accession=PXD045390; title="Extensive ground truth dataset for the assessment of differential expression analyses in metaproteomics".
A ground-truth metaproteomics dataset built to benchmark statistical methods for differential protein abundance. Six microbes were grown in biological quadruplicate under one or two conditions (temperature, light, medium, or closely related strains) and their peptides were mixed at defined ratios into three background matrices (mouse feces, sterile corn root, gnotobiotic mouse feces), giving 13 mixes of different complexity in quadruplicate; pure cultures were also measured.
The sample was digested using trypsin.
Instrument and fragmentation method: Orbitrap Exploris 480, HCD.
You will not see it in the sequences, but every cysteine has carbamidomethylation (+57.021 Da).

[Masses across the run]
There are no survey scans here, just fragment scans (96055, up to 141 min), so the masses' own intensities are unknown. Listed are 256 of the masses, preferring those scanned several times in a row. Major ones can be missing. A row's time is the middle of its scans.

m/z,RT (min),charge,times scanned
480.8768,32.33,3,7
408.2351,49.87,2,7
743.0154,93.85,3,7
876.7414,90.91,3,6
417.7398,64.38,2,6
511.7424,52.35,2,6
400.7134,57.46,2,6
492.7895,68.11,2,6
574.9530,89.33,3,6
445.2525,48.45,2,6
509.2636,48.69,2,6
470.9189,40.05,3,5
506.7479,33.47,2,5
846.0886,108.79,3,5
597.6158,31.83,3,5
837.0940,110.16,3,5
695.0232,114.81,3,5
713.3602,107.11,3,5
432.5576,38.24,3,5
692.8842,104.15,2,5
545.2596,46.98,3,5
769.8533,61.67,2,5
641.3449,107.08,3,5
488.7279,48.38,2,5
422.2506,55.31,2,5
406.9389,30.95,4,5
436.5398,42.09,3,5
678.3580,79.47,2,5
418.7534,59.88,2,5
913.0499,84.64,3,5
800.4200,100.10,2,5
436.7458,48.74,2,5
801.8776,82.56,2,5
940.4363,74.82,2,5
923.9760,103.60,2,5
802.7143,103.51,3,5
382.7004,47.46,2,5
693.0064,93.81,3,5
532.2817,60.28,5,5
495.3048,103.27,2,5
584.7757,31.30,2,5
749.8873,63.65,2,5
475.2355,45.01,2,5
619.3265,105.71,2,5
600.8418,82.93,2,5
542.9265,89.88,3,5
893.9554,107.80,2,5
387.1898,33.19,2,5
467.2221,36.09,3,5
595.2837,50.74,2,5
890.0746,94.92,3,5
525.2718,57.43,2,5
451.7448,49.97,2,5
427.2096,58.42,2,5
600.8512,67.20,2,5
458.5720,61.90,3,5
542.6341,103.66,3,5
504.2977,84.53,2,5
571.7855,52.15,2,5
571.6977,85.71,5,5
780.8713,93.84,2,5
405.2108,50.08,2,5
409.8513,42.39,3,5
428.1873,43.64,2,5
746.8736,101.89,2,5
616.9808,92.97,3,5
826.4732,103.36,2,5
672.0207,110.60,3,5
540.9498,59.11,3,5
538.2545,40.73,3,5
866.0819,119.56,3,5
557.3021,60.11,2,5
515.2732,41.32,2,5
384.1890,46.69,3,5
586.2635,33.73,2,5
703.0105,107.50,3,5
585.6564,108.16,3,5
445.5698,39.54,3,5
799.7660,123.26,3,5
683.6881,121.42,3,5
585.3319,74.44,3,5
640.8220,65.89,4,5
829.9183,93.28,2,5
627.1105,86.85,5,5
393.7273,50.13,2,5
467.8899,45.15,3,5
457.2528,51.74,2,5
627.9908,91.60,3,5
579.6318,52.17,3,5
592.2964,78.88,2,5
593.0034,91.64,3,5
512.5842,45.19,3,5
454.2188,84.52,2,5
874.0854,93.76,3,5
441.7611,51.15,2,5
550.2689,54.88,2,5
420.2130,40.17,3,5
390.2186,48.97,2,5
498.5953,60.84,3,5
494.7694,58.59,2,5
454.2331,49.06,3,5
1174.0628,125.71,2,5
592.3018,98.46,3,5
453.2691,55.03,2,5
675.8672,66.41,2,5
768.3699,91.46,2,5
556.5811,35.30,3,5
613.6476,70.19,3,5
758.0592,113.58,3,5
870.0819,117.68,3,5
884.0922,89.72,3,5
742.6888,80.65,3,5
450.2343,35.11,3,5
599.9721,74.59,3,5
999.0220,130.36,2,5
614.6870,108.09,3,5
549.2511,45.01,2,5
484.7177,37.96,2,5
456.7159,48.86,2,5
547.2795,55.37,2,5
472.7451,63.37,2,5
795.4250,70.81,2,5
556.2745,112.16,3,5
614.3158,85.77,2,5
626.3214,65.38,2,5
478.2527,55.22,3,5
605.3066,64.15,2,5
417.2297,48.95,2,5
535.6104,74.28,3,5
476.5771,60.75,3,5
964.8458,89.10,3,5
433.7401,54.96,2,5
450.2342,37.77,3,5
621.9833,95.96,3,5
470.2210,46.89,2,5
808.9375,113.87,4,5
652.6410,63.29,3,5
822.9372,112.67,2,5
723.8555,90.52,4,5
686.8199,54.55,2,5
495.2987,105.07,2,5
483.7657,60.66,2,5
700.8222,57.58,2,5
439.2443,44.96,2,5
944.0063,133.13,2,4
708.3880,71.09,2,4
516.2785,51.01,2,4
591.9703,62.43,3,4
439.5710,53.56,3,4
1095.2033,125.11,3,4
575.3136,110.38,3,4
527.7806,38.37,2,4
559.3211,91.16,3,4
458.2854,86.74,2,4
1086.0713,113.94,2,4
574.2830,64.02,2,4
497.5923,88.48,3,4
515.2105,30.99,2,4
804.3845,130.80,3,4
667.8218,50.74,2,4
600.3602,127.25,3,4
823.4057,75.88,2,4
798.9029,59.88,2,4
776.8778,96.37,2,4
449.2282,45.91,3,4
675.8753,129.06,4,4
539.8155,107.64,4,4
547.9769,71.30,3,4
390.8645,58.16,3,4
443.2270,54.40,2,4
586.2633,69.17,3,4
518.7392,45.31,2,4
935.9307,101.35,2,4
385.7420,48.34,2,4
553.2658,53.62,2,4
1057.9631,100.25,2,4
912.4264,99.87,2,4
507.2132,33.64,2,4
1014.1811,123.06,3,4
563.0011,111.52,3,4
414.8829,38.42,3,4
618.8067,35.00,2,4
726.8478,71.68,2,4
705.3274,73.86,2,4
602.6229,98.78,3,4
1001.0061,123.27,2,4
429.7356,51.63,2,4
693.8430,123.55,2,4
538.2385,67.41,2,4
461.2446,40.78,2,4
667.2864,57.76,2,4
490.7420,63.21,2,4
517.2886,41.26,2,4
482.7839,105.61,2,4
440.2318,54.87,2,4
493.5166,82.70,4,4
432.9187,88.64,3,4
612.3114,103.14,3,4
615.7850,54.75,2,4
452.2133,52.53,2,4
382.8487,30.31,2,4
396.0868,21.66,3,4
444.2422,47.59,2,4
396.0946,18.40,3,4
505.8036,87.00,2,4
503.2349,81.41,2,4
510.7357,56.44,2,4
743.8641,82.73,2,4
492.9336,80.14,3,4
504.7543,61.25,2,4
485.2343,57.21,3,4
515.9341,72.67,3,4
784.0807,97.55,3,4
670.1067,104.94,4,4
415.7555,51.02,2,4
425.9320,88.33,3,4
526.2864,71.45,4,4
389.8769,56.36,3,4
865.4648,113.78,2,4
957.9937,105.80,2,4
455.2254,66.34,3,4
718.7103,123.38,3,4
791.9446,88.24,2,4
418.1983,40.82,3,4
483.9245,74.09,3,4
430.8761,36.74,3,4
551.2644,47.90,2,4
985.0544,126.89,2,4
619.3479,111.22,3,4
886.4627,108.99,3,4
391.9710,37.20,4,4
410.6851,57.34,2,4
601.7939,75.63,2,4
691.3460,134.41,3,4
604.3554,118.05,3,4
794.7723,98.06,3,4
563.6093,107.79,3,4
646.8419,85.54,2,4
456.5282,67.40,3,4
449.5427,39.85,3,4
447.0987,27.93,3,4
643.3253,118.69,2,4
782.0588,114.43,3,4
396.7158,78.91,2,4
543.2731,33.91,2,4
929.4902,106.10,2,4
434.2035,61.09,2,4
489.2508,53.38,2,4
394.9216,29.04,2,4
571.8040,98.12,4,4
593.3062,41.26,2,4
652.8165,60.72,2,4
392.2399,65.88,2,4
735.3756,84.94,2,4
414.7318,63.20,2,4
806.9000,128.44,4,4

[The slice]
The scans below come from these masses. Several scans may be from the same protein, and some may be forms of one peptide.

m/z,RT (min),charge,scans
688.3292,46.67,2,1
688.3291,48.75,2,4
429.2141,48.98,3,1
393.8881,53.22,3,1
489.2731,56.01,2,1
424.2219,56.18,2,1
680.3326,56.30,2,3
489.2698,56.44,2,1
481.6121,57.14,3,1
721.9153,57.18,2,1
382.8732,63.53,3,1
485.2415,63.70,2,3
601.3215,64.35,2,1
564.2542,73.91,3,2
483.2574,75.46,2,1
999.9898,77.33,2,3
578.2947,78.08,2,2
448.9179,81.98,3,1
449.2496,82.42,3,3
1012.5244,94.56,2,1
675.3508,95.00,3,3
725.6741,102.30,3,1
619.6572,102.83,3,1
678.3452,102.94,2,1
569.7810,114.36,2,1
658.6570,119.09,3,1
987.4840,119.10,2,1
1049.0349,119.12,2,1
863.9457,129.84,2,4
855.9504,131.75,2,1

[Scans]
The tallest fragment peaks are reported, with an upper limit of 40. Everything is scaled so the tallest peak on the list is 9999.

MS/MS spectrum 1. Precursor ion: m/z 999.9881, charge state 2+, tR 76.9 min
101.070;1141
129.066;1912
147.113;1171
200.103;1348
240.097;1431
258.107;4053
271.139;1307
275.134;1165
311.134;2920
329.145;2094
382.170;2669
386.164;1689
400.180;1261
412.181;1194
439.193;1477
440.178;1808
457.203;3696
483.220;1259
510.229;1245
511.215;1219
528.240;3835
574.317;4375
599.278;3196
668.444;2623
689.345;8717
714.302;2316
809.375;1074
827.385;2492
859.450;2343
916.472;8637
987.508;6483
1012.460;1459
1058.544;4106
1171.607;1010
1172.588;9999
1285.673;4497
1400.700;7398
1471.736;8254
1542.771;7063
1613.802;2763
Possible peptides: no peptide assigned

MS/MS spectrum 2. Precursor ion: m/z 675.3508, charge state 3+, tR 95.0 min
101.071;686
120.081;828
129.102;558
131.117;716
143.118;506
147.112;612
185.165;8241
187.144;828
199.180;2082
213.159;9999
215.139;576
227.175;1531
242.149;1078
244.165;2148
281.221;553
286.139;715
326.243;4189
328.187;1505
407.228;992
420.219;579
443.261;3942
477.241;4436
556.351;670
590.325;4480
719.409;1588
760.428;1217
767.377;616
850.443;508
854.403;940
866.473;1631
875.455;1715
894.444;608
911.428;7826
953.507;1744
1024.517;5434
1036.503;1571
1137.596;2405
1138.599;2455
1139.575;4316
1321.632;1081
Possible peptides:
* LQSLGHDVGEIDGILGSGTR (prob. 0.90)
Protein: Lytic transglycosylase (RL3329, Q1ME11, Rhizobium johnstonii)
Marked peaks: 420.219 (y_4), 477.241 (y_5), 590.325 (y_6), 760.428 (y_8), 875.455 (y_9), 242.149 (b_2), 850.443 (b_8), 1036.503 (b_10), 1321.632 (b_13), 101.071 (imm(Q))

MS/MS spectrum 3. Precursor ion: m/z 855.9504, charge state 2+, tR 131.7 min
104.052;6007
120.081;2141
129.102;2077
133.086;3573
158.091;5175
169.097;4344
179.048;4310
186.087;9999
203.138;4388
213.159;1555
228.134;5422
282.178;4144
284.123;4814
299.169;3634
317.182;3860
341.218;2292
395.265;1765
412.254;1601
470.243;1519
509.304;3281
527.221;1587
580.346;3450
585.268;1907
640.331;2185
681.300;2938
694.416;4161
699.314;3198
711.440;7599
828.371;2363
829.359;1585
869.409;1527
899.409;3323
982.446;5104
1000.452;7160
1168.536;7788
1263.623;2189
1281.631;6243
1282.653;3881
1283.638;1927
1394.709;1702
Possible peptides:
* LGMPADGWATPALLNAL (prob. 0.99)
Protein: Lytic transglycosylase (RL3329, Q1ME11, Rhizobium johnstonii)
Marked peaks: 203.138 (y_2), 317.182 (y_3), 711.440 (y_7), 470.243 (b_5), 585.268 (b_6), 828.371 (b_8), 899.409 (b_9), 1000.452 (b_10), 1168.536 (b_12), 1281.631 (b_13), 1394.709 (b_14), 299.169 (y_3-H2O), 412.254 (y_4-H2O), 694.416 (y_7-NH3), 982.446 (b_10-H2O), 1263.623 (b_13-H2O), 158.091 (int NA-CO), 169.097 (int PA), 186.087 (int NA), 228.134 (int LN), 284.123 (int PAD), 341.218 (int LLN), 395.265 (int PALL), 509.304 (int PALLN), 527.221 (int PADGW), 580.346 (int PALLNA), 104.052 (imm(M))

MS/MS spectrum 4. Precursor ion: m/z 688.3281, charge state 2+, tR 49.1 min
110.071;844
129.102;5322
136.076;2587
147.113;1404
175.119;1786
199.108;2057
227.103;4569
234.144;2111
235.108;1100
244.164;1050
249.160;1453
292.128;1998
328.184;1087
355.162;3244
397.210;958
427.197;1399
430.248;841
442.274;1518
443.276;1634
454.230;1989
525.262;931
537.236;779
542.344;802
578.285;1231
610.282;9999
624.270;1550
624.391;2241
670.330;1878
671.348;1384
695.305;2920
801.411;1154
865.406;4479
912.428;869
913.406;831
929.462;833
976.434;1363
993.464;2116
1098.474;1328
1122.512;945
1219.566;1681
Possible peptides:
* GVPEQGLASDQM[+15.9949]K (prob. 0.99)
Protein: Lytic transglycosylase (RL3329, Q1ME11, Rhizobium johnstonii)
Marked peaks: 147.113 (y_1), 537.236 (y_4), 624.270 (y_5), 695.305 (y_6), 865.406 (y_8), 993.464 (y_9), 1122.512 (y_10), 1219.566 (y_11), 610.282 (y_11^2), 801.411 (y_8-CH4SO), 976.434 (y_9-NH3), 578.285 (y_11-CH4SO^2), 129.102 (a_2), 199.108 (int PE-CO), 227.103 (int PE), 355.162 (int PEQ), 454.230 (int VPEQ)

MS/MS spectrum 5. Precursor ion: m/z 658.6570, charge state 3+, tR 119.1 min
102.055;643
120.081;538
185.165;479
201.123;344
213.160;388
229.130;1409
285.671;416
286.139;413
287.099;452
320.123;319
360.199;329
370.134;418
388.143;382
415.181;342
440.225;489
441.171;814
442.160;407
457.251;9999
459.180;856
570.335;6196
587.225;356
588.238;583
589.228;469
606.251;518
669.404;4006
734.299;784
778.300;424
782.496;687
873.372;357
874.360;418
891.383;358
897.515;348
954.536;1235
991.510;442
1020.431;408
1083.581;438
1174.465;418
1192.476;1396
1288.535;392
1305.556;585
Possible peptides:
* DGNTAFGDLEGDLVLPQGR (prob. 0.99)
Protein: Lytic transglycosylase (RL3329, Q1ME11, Rhizobium johnstonii)
Marked peaks: 360.199 (y_3), 457.251 (y_4), 229.130 (y_4^2), 570.335 (y_5), 285.671 (y_5^2), 669.404 (y_6), 782.496 (y_7), 897.515 (y_8), 954.536 (y_9), 1083.581 (y_10), 287.099 (b_3), 388.143 (b_4), 459.180 (b_5), 606.251 (b_6), 778.300 (b_8), 891.383 (b_9), 1020.431 (b_10), 1192.476 (b_12), 1305.556 (b_13), 440.225 (y_4-NH3), 370.134 (b_4-H2O), 441.171 (b_5-H2O), 442.160 (b_5-NH3), 588.238 (b_6-H2O), 589.228 (b_6-NH3), 873.372 (b_9-H2O), 874.360 (b_9-NH3), 1174.465 (b_12-H2O), 1288.535 (b_13-NH3), 185.165 (int LV-CO), 213.160 (int LV), 286.139 (int GDL), 320.123 (int FGD), 415.181 (int GDLE), 102.055 (imm(E)), 120.081 (imm(F))

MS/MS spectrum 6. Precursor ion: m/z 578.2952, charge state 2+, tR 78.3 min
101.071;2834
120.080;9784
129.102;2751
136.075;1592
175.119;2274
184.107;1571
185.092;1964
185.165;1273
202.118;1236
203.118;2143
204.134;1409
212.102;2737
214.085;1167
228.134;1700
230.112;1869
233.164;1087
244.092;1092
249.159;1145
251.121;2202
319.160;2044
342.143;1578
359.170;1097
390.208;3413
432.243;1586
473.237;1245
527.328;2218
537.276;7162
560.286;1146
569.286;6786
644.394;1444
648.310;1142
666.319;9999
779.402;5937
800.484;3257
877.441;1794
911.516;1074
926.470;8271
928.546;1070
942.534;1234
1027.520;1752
Possible peptides:
* QTFLEFSQR (prob. 0.99)
Protein: Lytic transglycosylase (RL3329, Q1ME11, Rhizobium johnstonii)
Marked peaks: 175.119 (y_1), 390.208 (y_3), 537.276 (y_4), 666.319 (y_5), 779.402 (y_6), 926.470 (y_7), 1027.520 (y_8), 230.112 (b_2), 648.310 (y_5-H2O), 212.102 (b_2-H2O), 359.170 (b_3-H2O), 473.237 (b_4-NH3), 101.071 (a_1), 202.118 (a_2), 569.286 (parent-H2O^2), 120.080 (imm(F))

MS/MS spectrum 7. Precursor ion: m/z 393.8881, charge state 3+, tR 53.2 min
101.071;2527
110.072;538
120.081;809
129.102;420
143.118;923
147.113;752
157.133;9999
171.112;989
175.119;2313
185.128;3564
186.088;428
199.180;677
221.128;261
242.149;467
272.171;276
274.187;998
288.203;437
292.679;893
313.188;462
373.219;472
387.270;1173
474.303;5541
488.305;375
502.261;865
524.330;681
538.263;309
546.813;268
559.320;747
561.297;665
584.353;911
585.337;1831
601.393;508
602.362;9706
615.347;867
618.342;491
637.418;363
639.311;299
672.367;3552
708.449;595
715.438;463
Possible peptides: unknown

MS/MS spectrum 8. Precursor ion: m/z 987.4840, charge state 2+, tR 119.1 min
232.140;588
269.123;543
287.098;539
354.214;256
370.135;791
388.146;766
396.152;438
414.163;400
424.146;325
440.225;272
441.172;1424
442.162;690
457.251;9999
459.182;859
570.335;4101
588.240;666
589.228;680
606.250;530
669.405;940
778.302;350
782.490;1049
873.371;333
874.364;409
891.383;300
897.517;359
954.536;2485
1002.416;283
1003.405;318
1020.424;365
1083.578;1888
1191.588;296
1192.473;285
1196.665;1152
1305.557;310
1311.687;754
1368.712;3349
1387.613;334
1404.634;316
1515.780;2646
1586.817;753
The same neutral mass as scan 5, in a different charge state and at about the same time. Shared peaks include that scan's b_13, y_4, y_5, y_6, y_7, y_8, y_9 and y_10.
Possible peptides:
* DGNTAFGDLEGDLVLPQGR (prob. 0.99)
Protein: Lytic transglycosylase (RL3329, Q1ME11, Rhizobium johnstonii)
Marked peaks: 232.140 (y_2), 457.251 (y_4), 570.335 (y_5), 669.405 (y_6), 782.490 (y_7), 897.517 (y_8), 954.536 (y_9), 1083.578 (y_10), 1196.665 (y_11), 1311.687 (y_12), 1368.712 (y_13), 1515.780 (y_14), 1586.817 (y_15), 287.098 (b_3), 388.146 (b_4), 459.182 (b_5), 606.250 (b_6), 778.302 (b_8), 891.383 (b_9), 1020.424 (b_10), 1192.473 (b_12), 1305.557 (b_13), 1404.634 (b_14), 440.225 (y_4-NH3), 370.135 (b_4-H2O), 441.172 (b_5-H2O), 588.240 (b_6-H2O), 589.228 (b_6-NH3), 873.371 (b_9-H2O), 874.364 (b_9-NH3), 1002.416 (b_10-H2O), 1003.405 (b_10-NH3)

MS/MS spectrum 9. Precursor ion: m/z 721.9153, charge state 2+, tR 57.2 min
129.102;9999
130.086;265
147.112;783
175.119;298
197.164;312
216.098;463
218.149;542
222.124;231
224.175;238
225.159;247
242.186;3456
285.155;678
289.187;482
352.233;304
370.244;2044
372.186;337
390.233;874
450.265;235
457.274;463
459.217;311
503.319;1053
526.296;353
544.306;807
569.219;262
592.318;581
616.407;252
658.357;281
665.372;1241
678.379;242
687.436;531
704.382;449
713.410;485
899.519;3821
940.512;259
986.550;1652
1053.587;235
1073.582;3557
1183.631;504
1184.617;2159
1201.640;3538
Possible peptides:
* LKQSSPDAILTAAK (prob. 0.99)
Protein: Lytic transglycosylase (RL3329, Q1ME11, Rhizobium johnstonii)
Marked peaks: 147.112 (y_1), 218.149 (y_2), 289.187 (y_3), 390.233 (y_4), 503.319 (y_5), 616.407 (y_6), 687.436 (y_7), 899.519 (y_9), 450.265 (y_9^2), 986.550 (y_10), 1073.582 (y_11), 1201.640 (y_12), 665.372 (y_13^2), 242.186 (b_2), 370.244 (b_3), 457.274 (b_4), 544.306 (b_5), 940.512 (b_9), 1053.587 (b_10), 129.102 (y_1-H2O), 130.086 (y_1-NH3), 1183.631 (y_12-H2O), 1184.617 (y_12-NH3), 592.318 (y_12-H2O^2), 224.175 (b_2-H2O), 225.159 (b_2-NH3), 352.233 (b_3-H2O), 526.296 (b_5-H2O), 713.410 (parent-NH3^2), 216.098 (int QS)

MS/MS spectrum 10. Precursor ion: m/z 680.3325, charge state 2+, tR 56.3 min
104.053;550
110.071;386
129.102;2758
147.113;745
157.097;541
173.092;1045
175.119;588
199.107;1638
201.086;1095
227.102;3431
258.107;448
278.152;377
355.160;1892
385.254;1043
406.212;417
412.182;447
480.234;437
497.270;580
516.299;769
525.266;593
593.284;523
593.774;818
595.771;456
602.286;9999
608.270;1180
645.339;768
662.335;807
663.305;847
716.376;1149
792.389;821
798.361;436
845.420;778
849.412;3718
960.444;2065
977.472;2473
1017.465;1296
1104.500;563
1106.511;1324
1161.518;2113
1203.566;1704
Compared with scan 4, this peptide measures about 15.99 Da lighter. The peaks in common include that scan's y_1. Shifted by that mass: scan 4's y_5 to 608.270, y_8 to 849.412, y_9 to 977.472, y_10 to 1106.511, y_11 to 1203.566.
Possible peptides:
* GVPEQGLASDQMK (prob. 0.99)
Protein: Lytic transglycosylase (RL3329, Q1ME11, Rhizobium johnstonii)
Marked peaks: 147.113 (y_1), 278.152 (y_2), 406.212 (y_3), 608.270 (y_5), 792.389 (y_7), 849.412 (y_8), 977.472 (y_9), 1106.511 (y_10), 1203.566 (y_11), 602.286 (y_11^2), 157.097 (b_2), 960.444 (y_9-NH3), 480.234 (y_9-H2O^2), 593.284 (y_11-H2O^2), 593.774 (y_11-NH3^2), 129.102 (a_2), 199.107 (int PE-CO), 227.102 (int PE), 355.160 (int PEQ), 412.182 (int PEQG), 525.266 (int PEQGL), 104.053 (imm(M))
Probably mixed in: AEGSGDEAEMPIR/2 at m/z 681.30, with 175.119 (y_1), 201.086 (b_2), 258.107 (b_3), 385.254 (y_3), 516.299 (y_4), 645.339 (y_5), 716.376 (y_6), 845.420 (y_7), 1017.465 (y_9), 1104.500 (y_10), 1161.518 (y_11)

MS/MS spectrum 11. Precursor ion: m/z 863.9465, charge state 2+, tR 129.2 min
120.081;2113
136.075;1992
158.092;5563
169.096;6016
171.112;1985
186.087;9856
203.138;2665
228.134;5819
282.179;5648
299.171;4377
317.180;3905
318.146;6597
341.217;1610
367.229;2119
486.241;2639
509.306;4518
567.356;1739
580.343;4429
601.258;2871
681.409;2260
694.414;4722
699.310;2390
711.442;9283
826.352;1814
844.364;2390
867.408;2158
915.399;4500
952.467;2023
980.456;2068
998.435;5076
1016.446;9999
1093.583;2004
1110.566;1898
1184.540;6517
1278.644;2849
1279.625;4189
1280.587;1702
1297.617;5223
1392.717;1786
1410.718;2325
Compared with scan 3, the neutral mass is about 15.99 Da heavier. The peaks in common include that scan's y_2, y_3 and y_7. Moved by the same mass: that scan's b_5 to 486.241, b_6 to 601.258, b_8 to 844.364, b_9 to 915.399, b_10 to 1016.446.
Possible peptides:
* LGM[+15.9949]PADGWATPALLNAL (prob. 0.99)
Protein: Lytic transglycosylase (RL3329, Q1ME11, Rhizobium johnstonii)
Marked peaks: 203.138 (y_2), 317.180 (y_3), 711.442 (y_7), 171.112 (b_2), 318.146 (b_3), 486.241 (b_5), 601.258 (b_6), 844.364 (b_8), 915.399 (b_9), 1016.446 (b_10), 1184.540 (b_12), 1297.617 (b_13), 1410.718 (b_14), 299.171 (y_3-H2O), 694.414 (y_7-NH3), 826.352 (b_8-H2O), 998.435 (b_10-H2O), 1279.625 (b_13-H2O), 158.092 (int NA-CO), 169.096 (int PA), 186.087 (int NA), 228.134 (int LN), 282.179 (int PAL), 341.217 (int LLN), 509.306 (int PALLN), 580.343 (int PALLNA)

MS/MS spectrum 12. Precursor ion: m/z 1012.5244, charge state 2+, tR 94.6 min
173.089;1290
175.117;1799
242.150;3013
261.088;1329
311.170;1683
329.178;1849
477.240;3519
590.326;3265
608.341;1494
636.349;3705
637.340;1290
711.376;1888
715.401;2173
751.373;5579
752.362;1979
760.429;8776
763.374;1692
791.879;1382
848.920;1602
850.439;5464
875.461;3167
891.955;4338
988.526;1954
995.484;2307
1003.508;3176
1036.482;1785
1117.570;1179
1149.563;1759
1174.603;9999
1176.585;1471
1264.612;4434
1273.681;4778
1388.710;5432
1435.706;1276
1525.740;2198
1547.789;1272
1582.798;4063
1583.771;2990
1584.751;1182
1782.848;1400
The same neutral mass as scan 2, at another charge and at about the same time. The peaks in common include that scan's b_2, b_8, y_5, y_6, y_8 and y_9.
Possible peptides:
* LQSLGHDVGEIDGILGSGTR (prob. 0.99)
Protein: Lytic transglycosylase (RL3329, Q1ME11, Rhizobium johnstonii)
Marked peaks: 175.117 (y_1), 477.240 (y_5), 590.326 (y_6), 760.429 (y_8), 875.461 (y_9), 988.526 (y_10), 1117.570 (y_11), 1174.603 (y_12), 1273.681 (y_13), 637.340 (y_13^2), 1388.710 (y_14), 1525.740 (y_15), 763.374 (y_15^2), 1582.798 (y_16), 791.879 (y_16^2), 891.955 (y_18^2), 242.150 (b_2), 329.178 (b_3), 636.349 (b_6), 751.373 (b_7), 850.439 (b_8), 1264.612 (b_12), 1547.789 (b_15), 311.170 (b_3-H2O), 1003.508 (parent-H2O^2)

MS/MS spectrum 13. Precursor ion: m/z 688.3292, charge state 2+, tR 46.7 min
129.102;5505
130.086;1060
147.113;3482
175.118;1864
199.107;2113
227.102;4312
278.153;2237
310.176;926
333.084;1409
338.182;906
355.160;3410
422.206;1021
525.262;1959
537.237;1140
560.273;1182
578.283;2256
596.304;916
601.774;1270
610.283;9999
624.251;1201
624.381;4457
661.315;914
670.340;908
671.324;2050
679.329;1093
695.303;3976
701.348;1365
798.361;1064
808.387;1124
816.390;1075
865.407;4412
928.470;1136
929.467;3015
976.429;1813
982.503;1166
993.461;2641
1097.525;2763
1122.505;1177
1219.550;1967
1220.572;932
The same precursor as scan 4, but 2 min earlier. Recurring here: scan 4's y_1, y_4, y_6, y_8, y_9, y_10, y_11 and y_11^2.
Possible peptides:
* GVPEQGLASDQM[+15.9949]K (prob. 0.99)
Protein: Lytic transglycosylase (RL3329, Q1ME11, Rhizobium johnstonii)
Marked peaks: 147.113 (y_1), 422.206 (y_3), 537.237 (y_4), 695.303 (y_6), 808.387 (y_7), 865.407 (y_8), 993.461 (y_9), 1122.505 (y_10), 1219.550 (y_11), 610.283 (y_11^2), 130.086 (y_1-NH3), 929.467 (y_9-CH4SO), 976.429 (y_9-NH3), 578.283 (y_11-CH4SO^2), 601.774 (y_11-NH3^2), 129.102 (a_2), 679.329 (parent-H2O^2), 199.107 (int PE-CO), 227.102 (int PE), 355.160 (int PEQ), 525.262 (int PEQGL), 596.304 (int PEQGLA)

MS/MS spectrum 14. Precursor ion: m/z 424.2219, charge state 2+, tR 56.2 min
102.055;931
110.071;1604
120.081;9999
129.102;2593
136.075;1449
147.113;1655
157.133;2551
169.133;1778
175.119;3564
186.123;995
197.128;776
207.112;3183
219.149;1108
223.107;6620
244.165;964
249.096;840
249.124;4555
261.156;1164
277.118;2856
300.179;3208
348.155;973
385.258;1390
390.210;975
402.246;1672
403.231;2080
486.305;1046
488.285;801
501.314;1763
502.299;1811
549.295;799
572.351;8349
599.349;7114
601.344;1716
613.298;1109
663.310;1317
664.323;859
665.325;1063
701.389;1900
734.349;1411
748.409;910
Possible peptides:
* LADEIMR (prob. 0.65)
Marked peaks: 175.119 (y_1), 663.310 (y_5), 734.349 (y_6), 157.133 (a_2), 102.055 (imm(E))

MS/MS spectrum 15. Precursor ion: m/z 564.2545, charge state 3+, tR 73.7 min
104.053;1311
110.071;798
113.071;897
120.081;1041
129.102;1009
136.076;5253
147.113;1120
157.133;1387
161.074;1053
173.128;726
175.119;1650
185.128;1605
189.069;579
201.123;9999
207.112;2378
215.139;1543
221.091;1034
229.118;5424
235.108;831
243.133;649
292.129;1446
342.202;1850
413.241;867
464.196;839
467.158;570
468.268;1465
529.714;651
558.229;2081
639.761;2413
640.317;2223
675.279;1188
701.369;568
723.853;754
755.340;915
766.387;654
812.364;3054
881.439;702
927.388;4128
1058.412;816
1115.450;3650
Possible peptides:
* DIIAYGMDGDGDGHVR (prob. 0.99)
Protein: Lytic transglycosylase (RL3329, Q1ME11, Rhizobium johnstonii)
Marked peaks: 175.119 (y_1), 468.268 (y_4), 640.317 (y_6), 755.340 (y_7), 812.364 (y_8), 927.388 (y_9), 464.196 (y_9^2), 529.714 (y_10^2), 1115.450 (y_11), 558.229 (y_11^2), 639.761 (y_12^2), 675.279 (y_13^2), 229.118 (b_2), 342.202 (b_3), 413.241 (b_4), 201.123 (a_2), 157.133 (int IA-CO), 161.074 (int GM-CO), 185.128 (int IA), 189.069 (int GM), 207.112 (int AY-CO), 221.091 (int YG), 235.108 (int AY), 292.129 (int AYG), 467.158 (int YGMD), 104.053 (imm(M)), 110.071 (imm(H)), 136.076 (imm(Y))

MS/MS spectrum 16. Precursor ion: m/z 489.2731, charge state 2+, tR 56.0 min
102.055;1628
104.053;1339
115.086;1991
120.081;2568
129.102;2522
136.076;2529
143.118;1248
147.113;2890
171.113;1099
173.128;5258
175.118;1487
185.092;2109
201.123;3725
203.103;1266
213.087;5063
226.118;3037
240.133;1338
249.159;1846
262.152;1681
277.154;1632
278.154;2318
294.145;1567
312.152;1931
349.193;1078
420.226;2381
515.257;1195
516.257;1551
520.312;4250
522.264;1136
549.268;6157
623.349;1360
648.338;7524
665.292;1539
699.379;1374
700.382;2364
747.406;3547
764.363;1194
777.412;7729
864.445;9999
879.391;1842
Possible peptides:
* LSGAEPYLK (prob. 0.90)
Protein: Lytic transglycosylase (RL3329, Q1ME11, Rhizobium johnstonii)
Marked peaks: 147.113 (y_1), 520.312 (y_4), 777.412 (y_7), 864.445 (y_8), 201.123 (b_2), 129.102 (y_1-H2O), 240.133 (b_3-H2O), 173.128 (a_2), 102.055 (imm(E)), 136.076 (imm(Y))

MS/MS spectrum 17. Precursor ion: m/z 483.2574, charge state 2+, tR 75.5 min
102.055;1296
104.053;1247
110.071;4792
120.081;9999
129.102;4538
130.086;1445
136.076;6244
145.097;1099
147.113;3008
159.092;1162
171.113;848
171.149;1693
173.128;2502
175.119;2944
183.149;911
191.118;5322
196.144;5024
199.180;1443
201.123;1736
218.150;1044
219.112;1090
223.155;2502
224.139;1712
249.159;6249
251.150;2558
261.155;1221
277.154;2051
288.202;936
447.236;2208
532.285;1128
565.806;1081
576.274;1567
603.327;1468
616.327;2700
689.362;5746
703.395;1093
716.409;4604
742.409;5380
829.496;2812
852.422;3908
Possible peptides:
* IYLEWNK (prob. 0.99)
Protein: Lytic transglycosylase (RL3329, Q1ME11, Rhizobium johnstonii)
Marked peaks: 147.113 (y_1), 261.155 (y_2), 447.236 (y_3), 576.274 (y_4), 689.362 (y_5), 852.422 (y_6), 277.154 (b_2), 129.102 (y_1-H2O), 130.086 (y_1-NH3), 249.159 (a_2), 102.055 (imm(E)), 136.076 (imm(Y)), 159.092 (imm(W))

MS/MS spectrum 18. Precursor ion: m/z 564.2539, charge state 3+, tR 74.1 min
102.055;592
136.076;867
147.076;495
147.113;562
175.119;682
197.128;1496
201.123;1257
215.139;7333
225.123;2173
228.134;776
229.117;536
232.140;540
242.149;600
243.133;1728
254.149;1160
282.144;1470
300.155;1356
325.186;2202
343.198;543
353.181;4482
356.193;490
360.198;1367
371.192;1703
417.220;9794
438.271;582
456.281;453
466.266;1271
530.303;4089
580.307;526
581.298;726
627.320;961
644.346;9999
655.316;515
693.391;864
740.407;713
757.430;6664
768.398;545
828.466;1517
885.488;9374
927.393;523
Same precursor as scan 15 and at about the same time. Recurring here: scan 15's b_2, y_1 and y_9.
Possible peptides:
* DIIAYGMDGDGDGHVR (prob. 0.60)
Protein: Lytic transglycosylase (RL3329, Q1ME11, Rhizobium johnstonii), if the peptide is right
Marked peaks: 175.119 (y_1), 927.393 (y_9), 229.117 (b_2), 201.123 (a_2), 136.076 (imm(Y))
Probably mixed in: ELGALNIGGAGR/2 at m/z 564.31, with 232.140 (y_2), 243.133 (b_2), 300.155 (b_3), 360.198 (y_4), 371.192 (b_4), 417.220 (y_5), 530.303 (y_6), 644.346 (y_7), 757.430 (y_8), 828.466 (y_9), 885.488 (y_10)

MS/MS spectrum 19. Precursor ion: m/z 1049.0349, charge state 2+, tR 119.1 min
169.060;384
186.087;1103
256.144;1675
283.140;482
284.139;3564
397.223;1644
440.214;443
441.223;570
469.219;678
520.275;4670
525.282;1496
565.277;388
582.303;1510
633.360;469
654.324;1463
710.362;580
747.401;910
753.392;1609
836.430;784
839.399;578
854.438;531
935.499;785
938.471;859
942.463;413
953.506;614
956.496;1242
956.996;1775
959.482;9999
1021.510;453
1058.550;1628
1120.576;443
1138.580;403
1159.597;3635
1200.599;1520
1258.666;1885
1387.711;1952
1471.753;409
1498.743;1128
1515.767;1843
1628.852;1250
Possible peptides:
* GQPWLQEVTVPDNLPFEK (prob. 0.99)
Protein: Lytic transglycosylase (RL3329, Q1ME11, Rhizobium johnstonii)
Marked peaks: 520.275 (y_4), 633.360 (y_5), 747.401 (y_6), 959.482 (y_8), 1058.550 (y_9), 1159.597 (y_10), 1258.666 (y_11), 1387.711 (y_12), 1515.767 (y_13), 1628.852 (y_14), 956.496 (y_16^2), 186.087 (b_2), 283.140 (b_3), 469.219 (b_4), 582.303 (b_5), 710.362 (b_6), 839.399 (b_7), 938.471 (b_8), 1138.580 (b_10), 942.463 (y_8-NH3), 1498.743 (y_13-NH3), 169.060 (b_2-NH3), 565.277 (b_5-NH3), 1021.510 (b_9-H2O), 1120.576 (b_10-H2O), 441.223 (a_4), 256.144 (int PW-CO), 284.139 (int PW), 397.223 (int PWL), 440.214 (int PDNL), 525.282 (int QPWL), 654.324 (int PWLQE), 753.392 (int PWLQEV), 956.996 (y_16^2 13C)

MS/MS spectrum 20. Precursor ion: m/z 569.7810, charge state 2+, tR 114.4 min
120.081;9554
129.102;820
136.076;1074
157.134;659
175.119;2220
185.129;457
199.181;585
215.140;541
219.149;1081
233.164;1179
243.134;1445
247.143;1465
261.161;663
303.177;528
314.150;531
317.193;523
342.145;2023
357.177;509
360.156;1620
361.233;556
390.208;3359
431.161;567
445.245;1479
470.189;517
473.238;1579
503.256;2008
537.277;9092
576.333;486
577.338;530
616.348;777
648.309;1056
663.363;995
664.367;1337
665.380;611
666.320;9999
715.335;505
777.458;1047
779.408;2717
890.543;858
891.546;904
Relative to scan 6, this peptide measures about 17.03 Da lighter. Shared peaks include scan 6's y_1, y_3, y_4, y_5 and y_6.
Possible peptides:
* [-17.0265]-QTFLEFSQR (prob. 0.99)
Protein: Lytic transglycosylase (RL3329, Q1ME11, Rhizobium johnstonii)
Marked peaks: 175.119 (y_1), 303.177 (y_2), 390.208 (y_3), 537.277 (y_4), 666.320 (y_5), 779.408 (y_6), 360.156 (b_3), 473.238 (b_4), 648.309 (y_5-H2O), 342.145 (b_3-H2O), 445.245 (a_4), 215.140 (int LE-CO), 233.164 (int FL-CO), 243.134 (int LE), 261.161 (int FL), 120.081 (imm(F))

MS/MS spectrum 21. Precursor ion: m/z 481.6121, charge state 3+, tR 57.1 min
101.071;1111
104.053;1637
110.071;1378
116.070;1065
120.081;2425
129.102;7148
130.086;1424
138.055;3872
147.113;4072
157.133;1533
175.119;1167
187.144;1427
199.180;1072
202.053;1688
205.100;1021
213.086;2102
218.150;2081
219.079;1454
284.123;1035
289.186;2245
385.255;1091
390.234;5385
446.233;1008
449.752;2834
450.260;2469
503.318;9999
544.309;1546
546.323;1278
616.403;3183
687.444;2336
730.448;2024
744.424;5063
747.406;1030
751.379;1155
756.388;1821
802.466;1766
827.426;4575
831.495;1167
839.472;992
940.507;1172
The same neutral mass as scan 9, in a different charge state and at about the same time. The peaks in common include scan 9's y_1, y_2, y_3, y_4, y_5, y_6, y_7 and y_9^2.
Possible peptides:
* LKQSSPDAILTAAK (prob. 0.99)
Protein: Lytic transglycosylase (RL3329, Q1ME11, Rhizobium johnstonii)
Marked peaks: 147.113 (y_1), 218.150 (y_2), 289.186 (y_3), 390.234 (y_4), 503.318 (y_5), 616.403 (y_6), 687.444 (y_7), 802.466 (y_8), 450.260 (y_9^2), 544.309 (b_5), 756.388 (b_7), 827.426 (b_8), 940.507 (b_9), 129.102 (y_1-H2O), 130.086 (y_1-NH3), 213.086 (int PD), 284.123 (int PDA), 101.071 (imm(Q))

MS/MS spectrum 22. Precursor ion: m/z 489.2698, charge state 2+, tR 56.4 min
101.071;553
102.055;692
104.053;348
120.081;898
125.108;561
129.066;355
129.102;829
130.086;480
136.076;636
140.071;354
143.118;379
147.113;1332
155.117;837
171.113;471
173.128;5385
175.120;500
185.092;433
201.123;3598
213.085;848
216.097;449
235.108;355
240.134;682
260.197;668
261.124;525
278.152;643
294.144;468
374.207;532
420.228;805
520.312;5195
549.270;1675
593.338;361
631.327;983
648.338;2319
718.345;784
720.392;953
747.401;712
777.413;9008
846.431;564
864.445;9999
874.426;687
Same precursor as scan 16 and at about the same time. The peaks in common include scan 16's b_2, y_1, y_4, y_7 and y_8.
Possible peptides:
* LSGAEPYLK (prob. 0.99)
Protein: Lytic transglycosylase (RL3329, Q1ME11, Rhizobium johnstonii)
Marked peaks: 147.113 (y_1), 260.197 (y_2), 520.312 (y_4), 720.392 (y_6), 777.413 (y_7), 864.445 (y_8), 201.123 (b_2), 718.345 (b_7), 129.102 (y_1-H2O), 130.086 (y_1-NH3), 846.431 (y_8-H2O), 240.134 (b_3-H2O), 173.128 (a_2), 101.071 (int GA-CO), 129.066 (int GA), 216.097 (int SGA), 261.124 (int PY), 374.207 (int PYL), 102.055 (imm(E)), 136.076 (imm(Y))

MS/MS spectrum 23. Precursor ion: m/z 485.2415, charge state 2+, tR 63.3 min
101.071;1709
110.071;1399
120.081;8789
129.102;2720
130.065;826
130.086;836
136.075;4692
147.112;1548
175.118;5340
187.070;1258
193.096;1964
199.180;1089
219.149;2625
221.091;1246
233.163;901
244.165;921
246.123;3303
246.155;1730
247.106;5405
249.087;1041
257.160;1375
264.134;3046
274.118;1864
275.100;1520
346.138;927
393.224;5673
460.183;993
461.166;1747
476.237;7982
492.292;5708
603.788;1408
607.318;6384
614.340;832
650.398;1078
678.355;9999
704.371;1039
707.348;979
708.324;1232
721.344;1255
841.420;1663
Possible peptides:
* QYADVFAR (prob. 0.99)
Protein: Lytic transglycosylase (RL3329, Q1ME11, Rhizobium johnstonii)
Marked peaks: 175.118 (y_1), 246.155 (y_2), 393.224 (y_3), 492.292 (y_4), 607.318 (y_5), 678.355 (y_6), 841.420 (y_7), 274.118 (b_2-H2O), 275.100 (b_2-NH3), 346.138 (b_3-NH3), 460.183 (b_4-H2O), 461.166 (b_4-NH3), 101.071 (a_1), 264.134 (a_2), 476.237 (parent-H2O^2), 187.070 (int AD), 120.081 (imm(F)), 136.075 (imm(Y))

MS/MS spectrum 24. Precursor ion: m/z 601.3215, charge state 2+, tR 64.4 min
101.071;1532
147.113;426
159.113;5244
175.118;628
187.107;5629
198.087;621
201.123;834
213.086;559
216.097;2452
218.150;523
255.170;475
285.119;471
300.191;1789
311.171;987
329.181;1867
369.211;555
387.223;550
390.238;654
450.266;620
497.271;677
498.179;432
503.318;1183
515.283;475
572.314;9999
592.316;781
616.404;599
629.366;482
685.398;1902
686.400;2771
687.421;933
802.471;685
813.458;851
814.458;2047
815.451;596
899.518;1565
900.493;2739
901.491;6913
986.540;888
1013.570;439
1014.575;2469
Against scan 21, this peptide measures about 241.19 Da lighter. Shared peaks include scan 21's y_1, y_2, y_4, y_5, y_6, y_8 and y_9^2.
Possible peptides:
* QSSPDAILTAAK (prob. 0.99)
Protein: Lytic transglycosylase (RL3329, Q1ME11, Rhizobium johnstonii)
Marked peaks: 147.113 (y_1), 218.150 (y_2), 390.238 (y_4), 503.318 (y_5), 616.404 (y_6), 802.471 (y_8), 899.518 (y_9), 450.266 (y_9^2), 986.540 (y_10), 216.097 (b_2), 201.123 (y_2-NH3), 300.191 (y_6-NH3^2), 198.087 (b_2-H2O), 285.119 (b_3-H2O), 498.179 (b_5-NH3), 101.071 (a_1), 592.316 (parent-H2O^2)
Probably mixed in: SVISQIPTAQR/2 at m/z 600.34, with 175.118 (y_1), 187.107 (b_2), 387.223 (b_4), 515.283 (b_5), 572.314 (y_5), 685.398 (y_6), 813.458 (y_7), 900.493 (y_8), 1013.570 (y_9)

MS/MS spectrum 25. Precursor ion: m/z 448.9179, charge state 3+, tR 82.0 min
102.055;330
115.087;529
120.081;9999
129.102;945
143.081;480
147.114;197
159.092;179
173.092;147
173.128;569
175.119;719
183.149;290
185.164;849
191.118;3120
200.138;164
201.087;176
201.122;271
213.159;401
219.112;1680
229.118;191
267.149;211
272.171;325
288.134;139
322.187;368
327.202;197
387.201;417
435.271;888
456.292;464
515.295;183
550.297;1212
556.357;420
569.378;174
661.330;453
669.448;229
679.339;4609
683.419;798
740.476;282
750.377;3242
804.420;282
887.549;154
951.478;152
Possible peptides:
* AAEWFALGVKPR (prob. 0.99)
Protein: Lytic transglycosylase (RL3329, Q1ME11, Rhizobium johnstonii)
Marked peaks: 175.119 (y_1), 272.171 (y_2), 556.357 (y_5), 669.448 (y_6), 740.476 (y_7), 887.549 (y_8), 143.081 (b_2), 115.087 (a_2), 102.055 (imm(E)), 120.081 (imm(F)), 159.092 (imm(W))
Probably mixed in: FAEDLFR/2 at m/z 449.23, with 219.112 (b_2), 322.187 (y_2), 435.271 (y_3), 550.297 (y_4), 679.339 (y_5), 750.377 (y_6)

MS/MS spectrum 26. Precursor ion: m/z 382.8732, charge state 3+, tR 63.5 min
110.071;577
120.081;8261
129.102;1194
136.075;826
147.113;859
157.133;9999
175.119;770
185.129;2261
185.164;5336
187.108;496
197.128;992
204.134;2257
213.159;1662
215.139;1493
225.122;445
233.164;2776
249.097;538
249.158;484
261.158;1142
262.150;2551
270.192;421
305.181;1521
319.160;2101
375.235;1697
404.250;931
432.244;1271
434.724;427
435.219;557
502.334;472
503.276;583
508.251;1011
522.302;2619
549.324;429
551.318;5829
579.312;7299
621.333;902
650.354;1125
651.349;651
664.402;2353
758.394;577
Possible peptides:
* FIQHLGFER (prob. 0.99)
Protein: Lytic transglycosylase (RL3329, Q1ME11, Rhizobium johnstonii)
Marked peaks: 175.119 (y_1), 508.251 (y_4), 621.333 (y_5), 758.394 (y_6), 261.158 (b_2), 434.724 (y_7-H2O^2), 435.219 (y_7-NH3^2), 233.164 (a_2), 110.071 (imm(H)), 120.081 (imm(F))

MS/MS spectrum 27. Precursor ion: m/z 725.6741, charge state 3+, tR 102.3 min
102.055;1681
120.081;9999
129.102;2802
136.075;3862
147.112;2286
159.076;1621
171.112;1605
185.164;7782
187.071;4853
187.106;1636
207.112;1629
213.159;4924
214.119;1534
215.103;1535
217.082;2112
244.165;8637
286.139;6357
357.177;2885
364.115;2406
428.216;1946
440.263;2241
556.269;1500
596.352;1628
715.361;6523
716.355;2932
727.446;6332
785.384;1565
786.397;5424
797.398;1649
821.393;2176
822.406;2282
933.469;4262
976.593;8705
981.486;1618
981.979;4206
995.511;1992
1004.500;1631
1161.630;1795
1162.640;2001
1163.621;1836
Possible peptides:
* DAVAAGASAAAADEAFAGADIDPK (prob. 0.99)
Protein: Lytic transglycosylase (RL3329, Q1ME11, Rhizobium johnstonii)
Marked peaks: 147.112 (y_1), 244.165 (y_2), 715.361 (y_7), 786.397 (y_8), 933.469 (y_9), 1004.500 (y_10), 187.071 (b_2), 286.139 (b_3), 357.177 (b_4), 428.216 (b_5), 556.269 (b_7), 785.384 (b_10), 129.102 (y_1-H2O), 159.076 (a_2), 171.112 (int AV), 214.119 (int AAA), 102.055 (imm(E)), 120.081 (imm(F))

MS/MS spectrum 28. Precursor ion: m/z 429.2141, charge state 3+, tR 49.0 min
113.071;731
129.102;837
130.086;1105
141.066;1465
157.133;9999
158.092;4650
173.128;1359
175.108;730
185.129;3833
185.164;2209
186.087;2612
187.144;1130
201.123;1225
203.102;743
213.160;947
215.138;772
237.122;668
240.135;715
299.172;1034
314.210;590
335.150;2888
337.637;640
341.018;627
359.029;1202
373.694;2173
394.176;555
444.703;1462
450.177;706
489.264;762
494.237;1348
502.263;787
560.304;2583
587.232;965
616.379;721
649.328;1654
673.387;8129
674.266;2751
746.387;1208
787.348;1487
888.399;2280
Possible peptides:
* NALVTLSHDCR (prob. 0.99)
Protein: Lytic transglycosylase (RL3329, Q1ME11, Rhizobium johnstonii)
Marked peaks: 335.150 (y_2), 450.177 (y_3), 587.232 (y_4), 674.266 (y_5), 337.637 (y_5^2), 787.348 (y_6), 394.176 (y_6^2), 888.399 (y_7), 444.703 (y_7^2), 494.237 (y_8^2), 186.087 (b_2), 299.172 (b_3), 158.092 (a_2), 314.210 (int LVT)

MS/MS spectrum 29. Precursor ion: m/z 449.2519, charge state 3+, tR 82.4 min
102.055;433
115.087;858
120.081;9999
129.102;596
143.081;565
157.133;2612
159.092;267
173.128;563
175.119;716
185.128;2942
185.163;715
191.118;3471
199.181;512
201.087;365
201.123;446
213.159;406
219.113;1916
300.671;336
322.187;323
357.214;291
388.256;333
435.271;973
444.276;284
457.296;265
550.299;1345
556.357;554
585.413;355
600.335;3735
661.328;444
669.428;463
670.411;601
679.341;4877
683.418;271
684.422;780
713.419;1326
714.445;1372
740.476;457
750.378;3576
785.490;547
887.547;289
Possible peptides:
* AAEWFALGVKPR picked at isotope +1 (prob. 0.75)
Protein: Lytic transglycosylase (RL3329, Q1ME11, Rhizobium johnstonii), if the peptide is right
Marked peaks: 175.119 (y_1), 556.357 (y_5), 740.476 (y_7), 887.547 (y_8), 444.276 (y_8^2), 143.081 (b_2), 115.087 (a_2), 102.055 (imm(E)), 120.081 (imm(F)), 159.092 (imm(W))

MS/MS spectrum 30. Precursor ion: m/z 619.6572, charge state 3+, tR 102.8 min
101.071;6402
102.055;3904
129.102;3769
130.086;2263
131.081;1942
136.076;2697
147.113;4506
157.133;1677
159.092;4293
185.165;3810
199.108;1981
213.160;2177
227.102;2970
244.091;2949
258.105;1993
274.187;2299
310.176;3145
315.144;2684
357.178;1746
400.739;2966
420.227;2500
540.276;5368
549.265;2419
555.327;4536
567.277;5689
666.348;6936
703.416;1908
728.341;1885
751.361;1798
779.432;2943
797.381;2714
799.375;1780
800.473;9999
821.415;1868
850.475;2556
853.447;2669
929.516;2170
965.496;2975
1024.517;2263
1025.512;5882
Possible peptides: no confident match
Seems to contain ions of: AGWVENAAQEPALVAAMK/3 at m/z 619.32, with 147.113 (y_1), 315.144 (b_3), 420.227 (y_4), 703.416 (y_7), 728.341 (b_7), 799.375 (b_8), 800.473 (y_8), 929.516 (y_9)

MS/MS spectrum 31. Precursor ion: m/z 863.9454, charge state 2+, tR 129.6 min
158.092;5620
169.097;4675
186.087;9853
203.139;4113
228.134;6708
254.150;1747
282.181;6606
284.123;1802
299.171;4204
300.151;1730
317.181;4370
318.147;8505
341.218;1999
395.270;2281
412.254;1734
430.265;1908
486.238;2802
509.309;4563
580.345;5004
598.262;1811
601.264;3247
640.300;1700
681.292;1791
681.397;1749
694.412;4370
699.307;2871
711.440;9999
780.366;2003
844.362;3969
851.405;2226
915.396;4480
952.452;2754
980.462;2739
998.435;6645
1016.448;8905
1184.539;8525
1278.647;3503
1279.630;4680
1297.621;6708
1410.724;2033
The same precursor as scan 11 and at about the same time. Shared peaks include that scan's b_8, b_9, b_10, b_12, b_13, y_2, y_3 and y_7.
Possible peptides:
* LGM[+15.9949]PADGWATPALLNAL (prob. 0.99)
Protein: Lytic transglycosylase (RL3329, Q1ME11, Rhizobium johnstonii)
Marked peaks: 203.139 (y_2), 317.181 (y_3), 430.265 (y_4), 711.440 (y_7), 318.147 (b_3), 486.238 (b_5), 601.264 (b_6), 844.362 (b_8), 915.396 (b_9), 1016.448 (b_10), 1184.539 (b_12), 1297.621 (b_13), 299.171 (y_3-H2O), 412.254 (y_4-H2O), 694.412 (y_7-NH3), 254.150 (b_3-CH4SO), 780.366 (b_8-CH4SO), 851.405 (b_9-CH4SO), 952.452 (b_10-CH4SO), 998.435 (b_10-H2O), 158.092 (int NA-CO), 169.097 (int PA), 186.087 (int NA), 228.134 (int LN), 282.181 (int PAL), 284.123 (int PAD), 341.218 (int LLN), 509.309 (int PALLN), 580.345 (int PALLNA), 598.262 (int PADGWA)

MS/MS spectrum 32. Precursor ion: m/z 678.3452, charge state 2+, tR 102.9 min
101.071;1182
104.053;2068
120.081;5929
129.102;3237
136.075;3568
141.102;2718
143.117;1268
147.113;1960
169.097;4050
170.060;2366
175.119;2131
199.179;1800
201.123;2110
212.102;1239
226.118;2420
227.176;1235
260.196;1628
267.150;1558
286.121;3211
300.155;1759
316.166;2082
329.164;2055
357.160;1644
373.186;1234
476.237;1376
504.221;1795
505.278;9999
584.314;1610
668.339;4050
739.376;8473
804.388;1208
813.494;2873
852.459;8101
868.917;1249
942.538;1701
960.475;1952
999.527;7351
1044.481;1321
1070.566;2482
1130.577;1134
Possible peptides:
* MGPAFIAYPNFK (prob. 0.99)
Protein: Lytic transglycosylase (RL3329, Q1ME11, Rhizobium johnstonii)
Marked peaks: 147.113 (y_1), 505.278 (y_4), 668.339 (y_5), 739.376 (y_6), 852.459 (y_7), 999.527 (y_8), 1070.566 (y_9), 584.314 (y_10^2), 286.121 (b_3), 357.160 (b_4), 504.221 (b_5), 129.102 (y_1-H2O), 329.164 (a_4), 141.102 (int PA-CO), 169.097 (int PA), 212.102 (int PN), 226.118 (int GPA), 316.166 (int PAF), 373.186 (int GPAF), 104.053 (imm(M)), 120.081 (imm(F)), 136.075 (imm(Y))

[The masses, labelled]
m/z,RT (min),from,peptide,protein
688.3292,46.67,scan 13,GVPEQGLASDQM[+15.9949]K,Lytic transglycosylase (Q1ME11)
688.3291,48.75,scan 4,GVPEQGLASDQM[+15.9949]K,Lytic transglycosylase (Q1ME11)
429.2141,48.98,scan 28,NALVTLSHDCR,Lytic transglycosylase (Q1ME11)
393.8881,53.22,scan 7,unassigned,-
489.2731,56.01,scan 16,LSGAEPYLK,Lytic transglycosylase (Q1ME11)
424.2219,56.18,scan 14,LADEIMR (uncertain),-
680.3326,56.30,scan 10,GVPEQGLASDQMK,Lytic transglycosylase (Q1ME11)
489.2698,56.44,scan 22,LSGAEPYLK,Lytic transglycosylase (Q1ME11)
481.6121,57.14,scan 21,LKQSSPDAILTAAK,Lytic transglycosylase (Q1ME11)
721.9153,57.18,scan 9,LKQSSPDAILTAAK,Lytic transglycosylase (Q1ME11)
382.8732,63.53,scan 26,FIQHLGFER,Lytic transglycosylase (Q1ME11)
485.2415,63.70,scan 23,QYADVFAR,Lytic transglycosylase (Q1ME11)
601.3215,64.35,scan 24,QSSPDAILTAAK,Lytic transglycosylase (Q1ME11)
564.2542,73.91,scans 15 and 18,DIIAYGMDGDGDGHVR,Lytic transglycosylase (Q1ME11)
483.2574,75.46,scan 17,IYLEWNK,Lytic transglycosylase (Q1ME11)
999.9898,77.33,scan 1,unassigned,-
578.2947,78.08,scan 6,QTFLEFSQR,Lytic transglycosylase (Q1ME11)
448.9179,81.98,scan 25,AAEWFALGVKPR,Lytic transglycosylase (Q1ME11)
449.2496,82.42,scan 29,AAEWFALGVKPR picked at isotope +1 (uncertain),"Lytic transglycosylase (Q1ME11), if the peptide is right"
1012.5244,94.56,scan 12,LQSLGHDVGEIDGILGSGTR,Lytic transglycosylase (Q1ME11)
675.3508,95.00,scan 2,LQSLGHDVGEIDGILGSGTR,Lytic transglycosylase (Q1ME11)
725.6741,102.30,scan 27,DAVAAGASAAAADEAFAGADIDPK,Lytic transglycosylase (Q1ME11)
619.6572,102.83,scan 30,unassigned,-
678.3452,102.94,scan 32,MGPAFIAYPNFK,Lytic transglycosylase (Q1ME11)
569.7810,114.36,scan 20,[-17.0265]-QTFLEFSQR,Lytic transglycosylase (Q1ME11)
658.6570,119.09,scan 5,DGNTAFGDLEGDLVLPQGR,Lytic transglycosylase (Q1ME11)
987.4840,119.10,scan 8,DGNTAFGDLEGDLVLPQGR,Lytic transglycosylase (Q1ME11)
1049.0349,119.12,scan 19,GQPWLQEVTVPDNLPFEK,Lytic transglycosylase (Q1ME11)
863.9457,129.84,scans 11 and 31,LGM[+15.9949]PADGWATPALLNAL,Lytic transglycosylase (Q1ME11)
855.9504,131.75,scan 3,LGMPADGWATPALLNAL,Lytic transglycosylase (Q1ME11)

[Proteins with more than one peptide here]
- Scans 2, 3, 4, 5, 6, 8, 9, 10, 11, 12, 13, 15, 16, 17, 19, 20, 21, 22, 23, 24, 25, 26, 27, 28, 31 and 32: 17 peptides of Lytic transglycosylase (RL3329, Q1ME11, Rhizobium johnstonii). These scans cover residues 51-74, 87-95, 111-118, 151-161, 204-260, 269-318, 333-354, 360-379 and 389-405 of its 405 residues. Scans 18 and 29 may belong here too.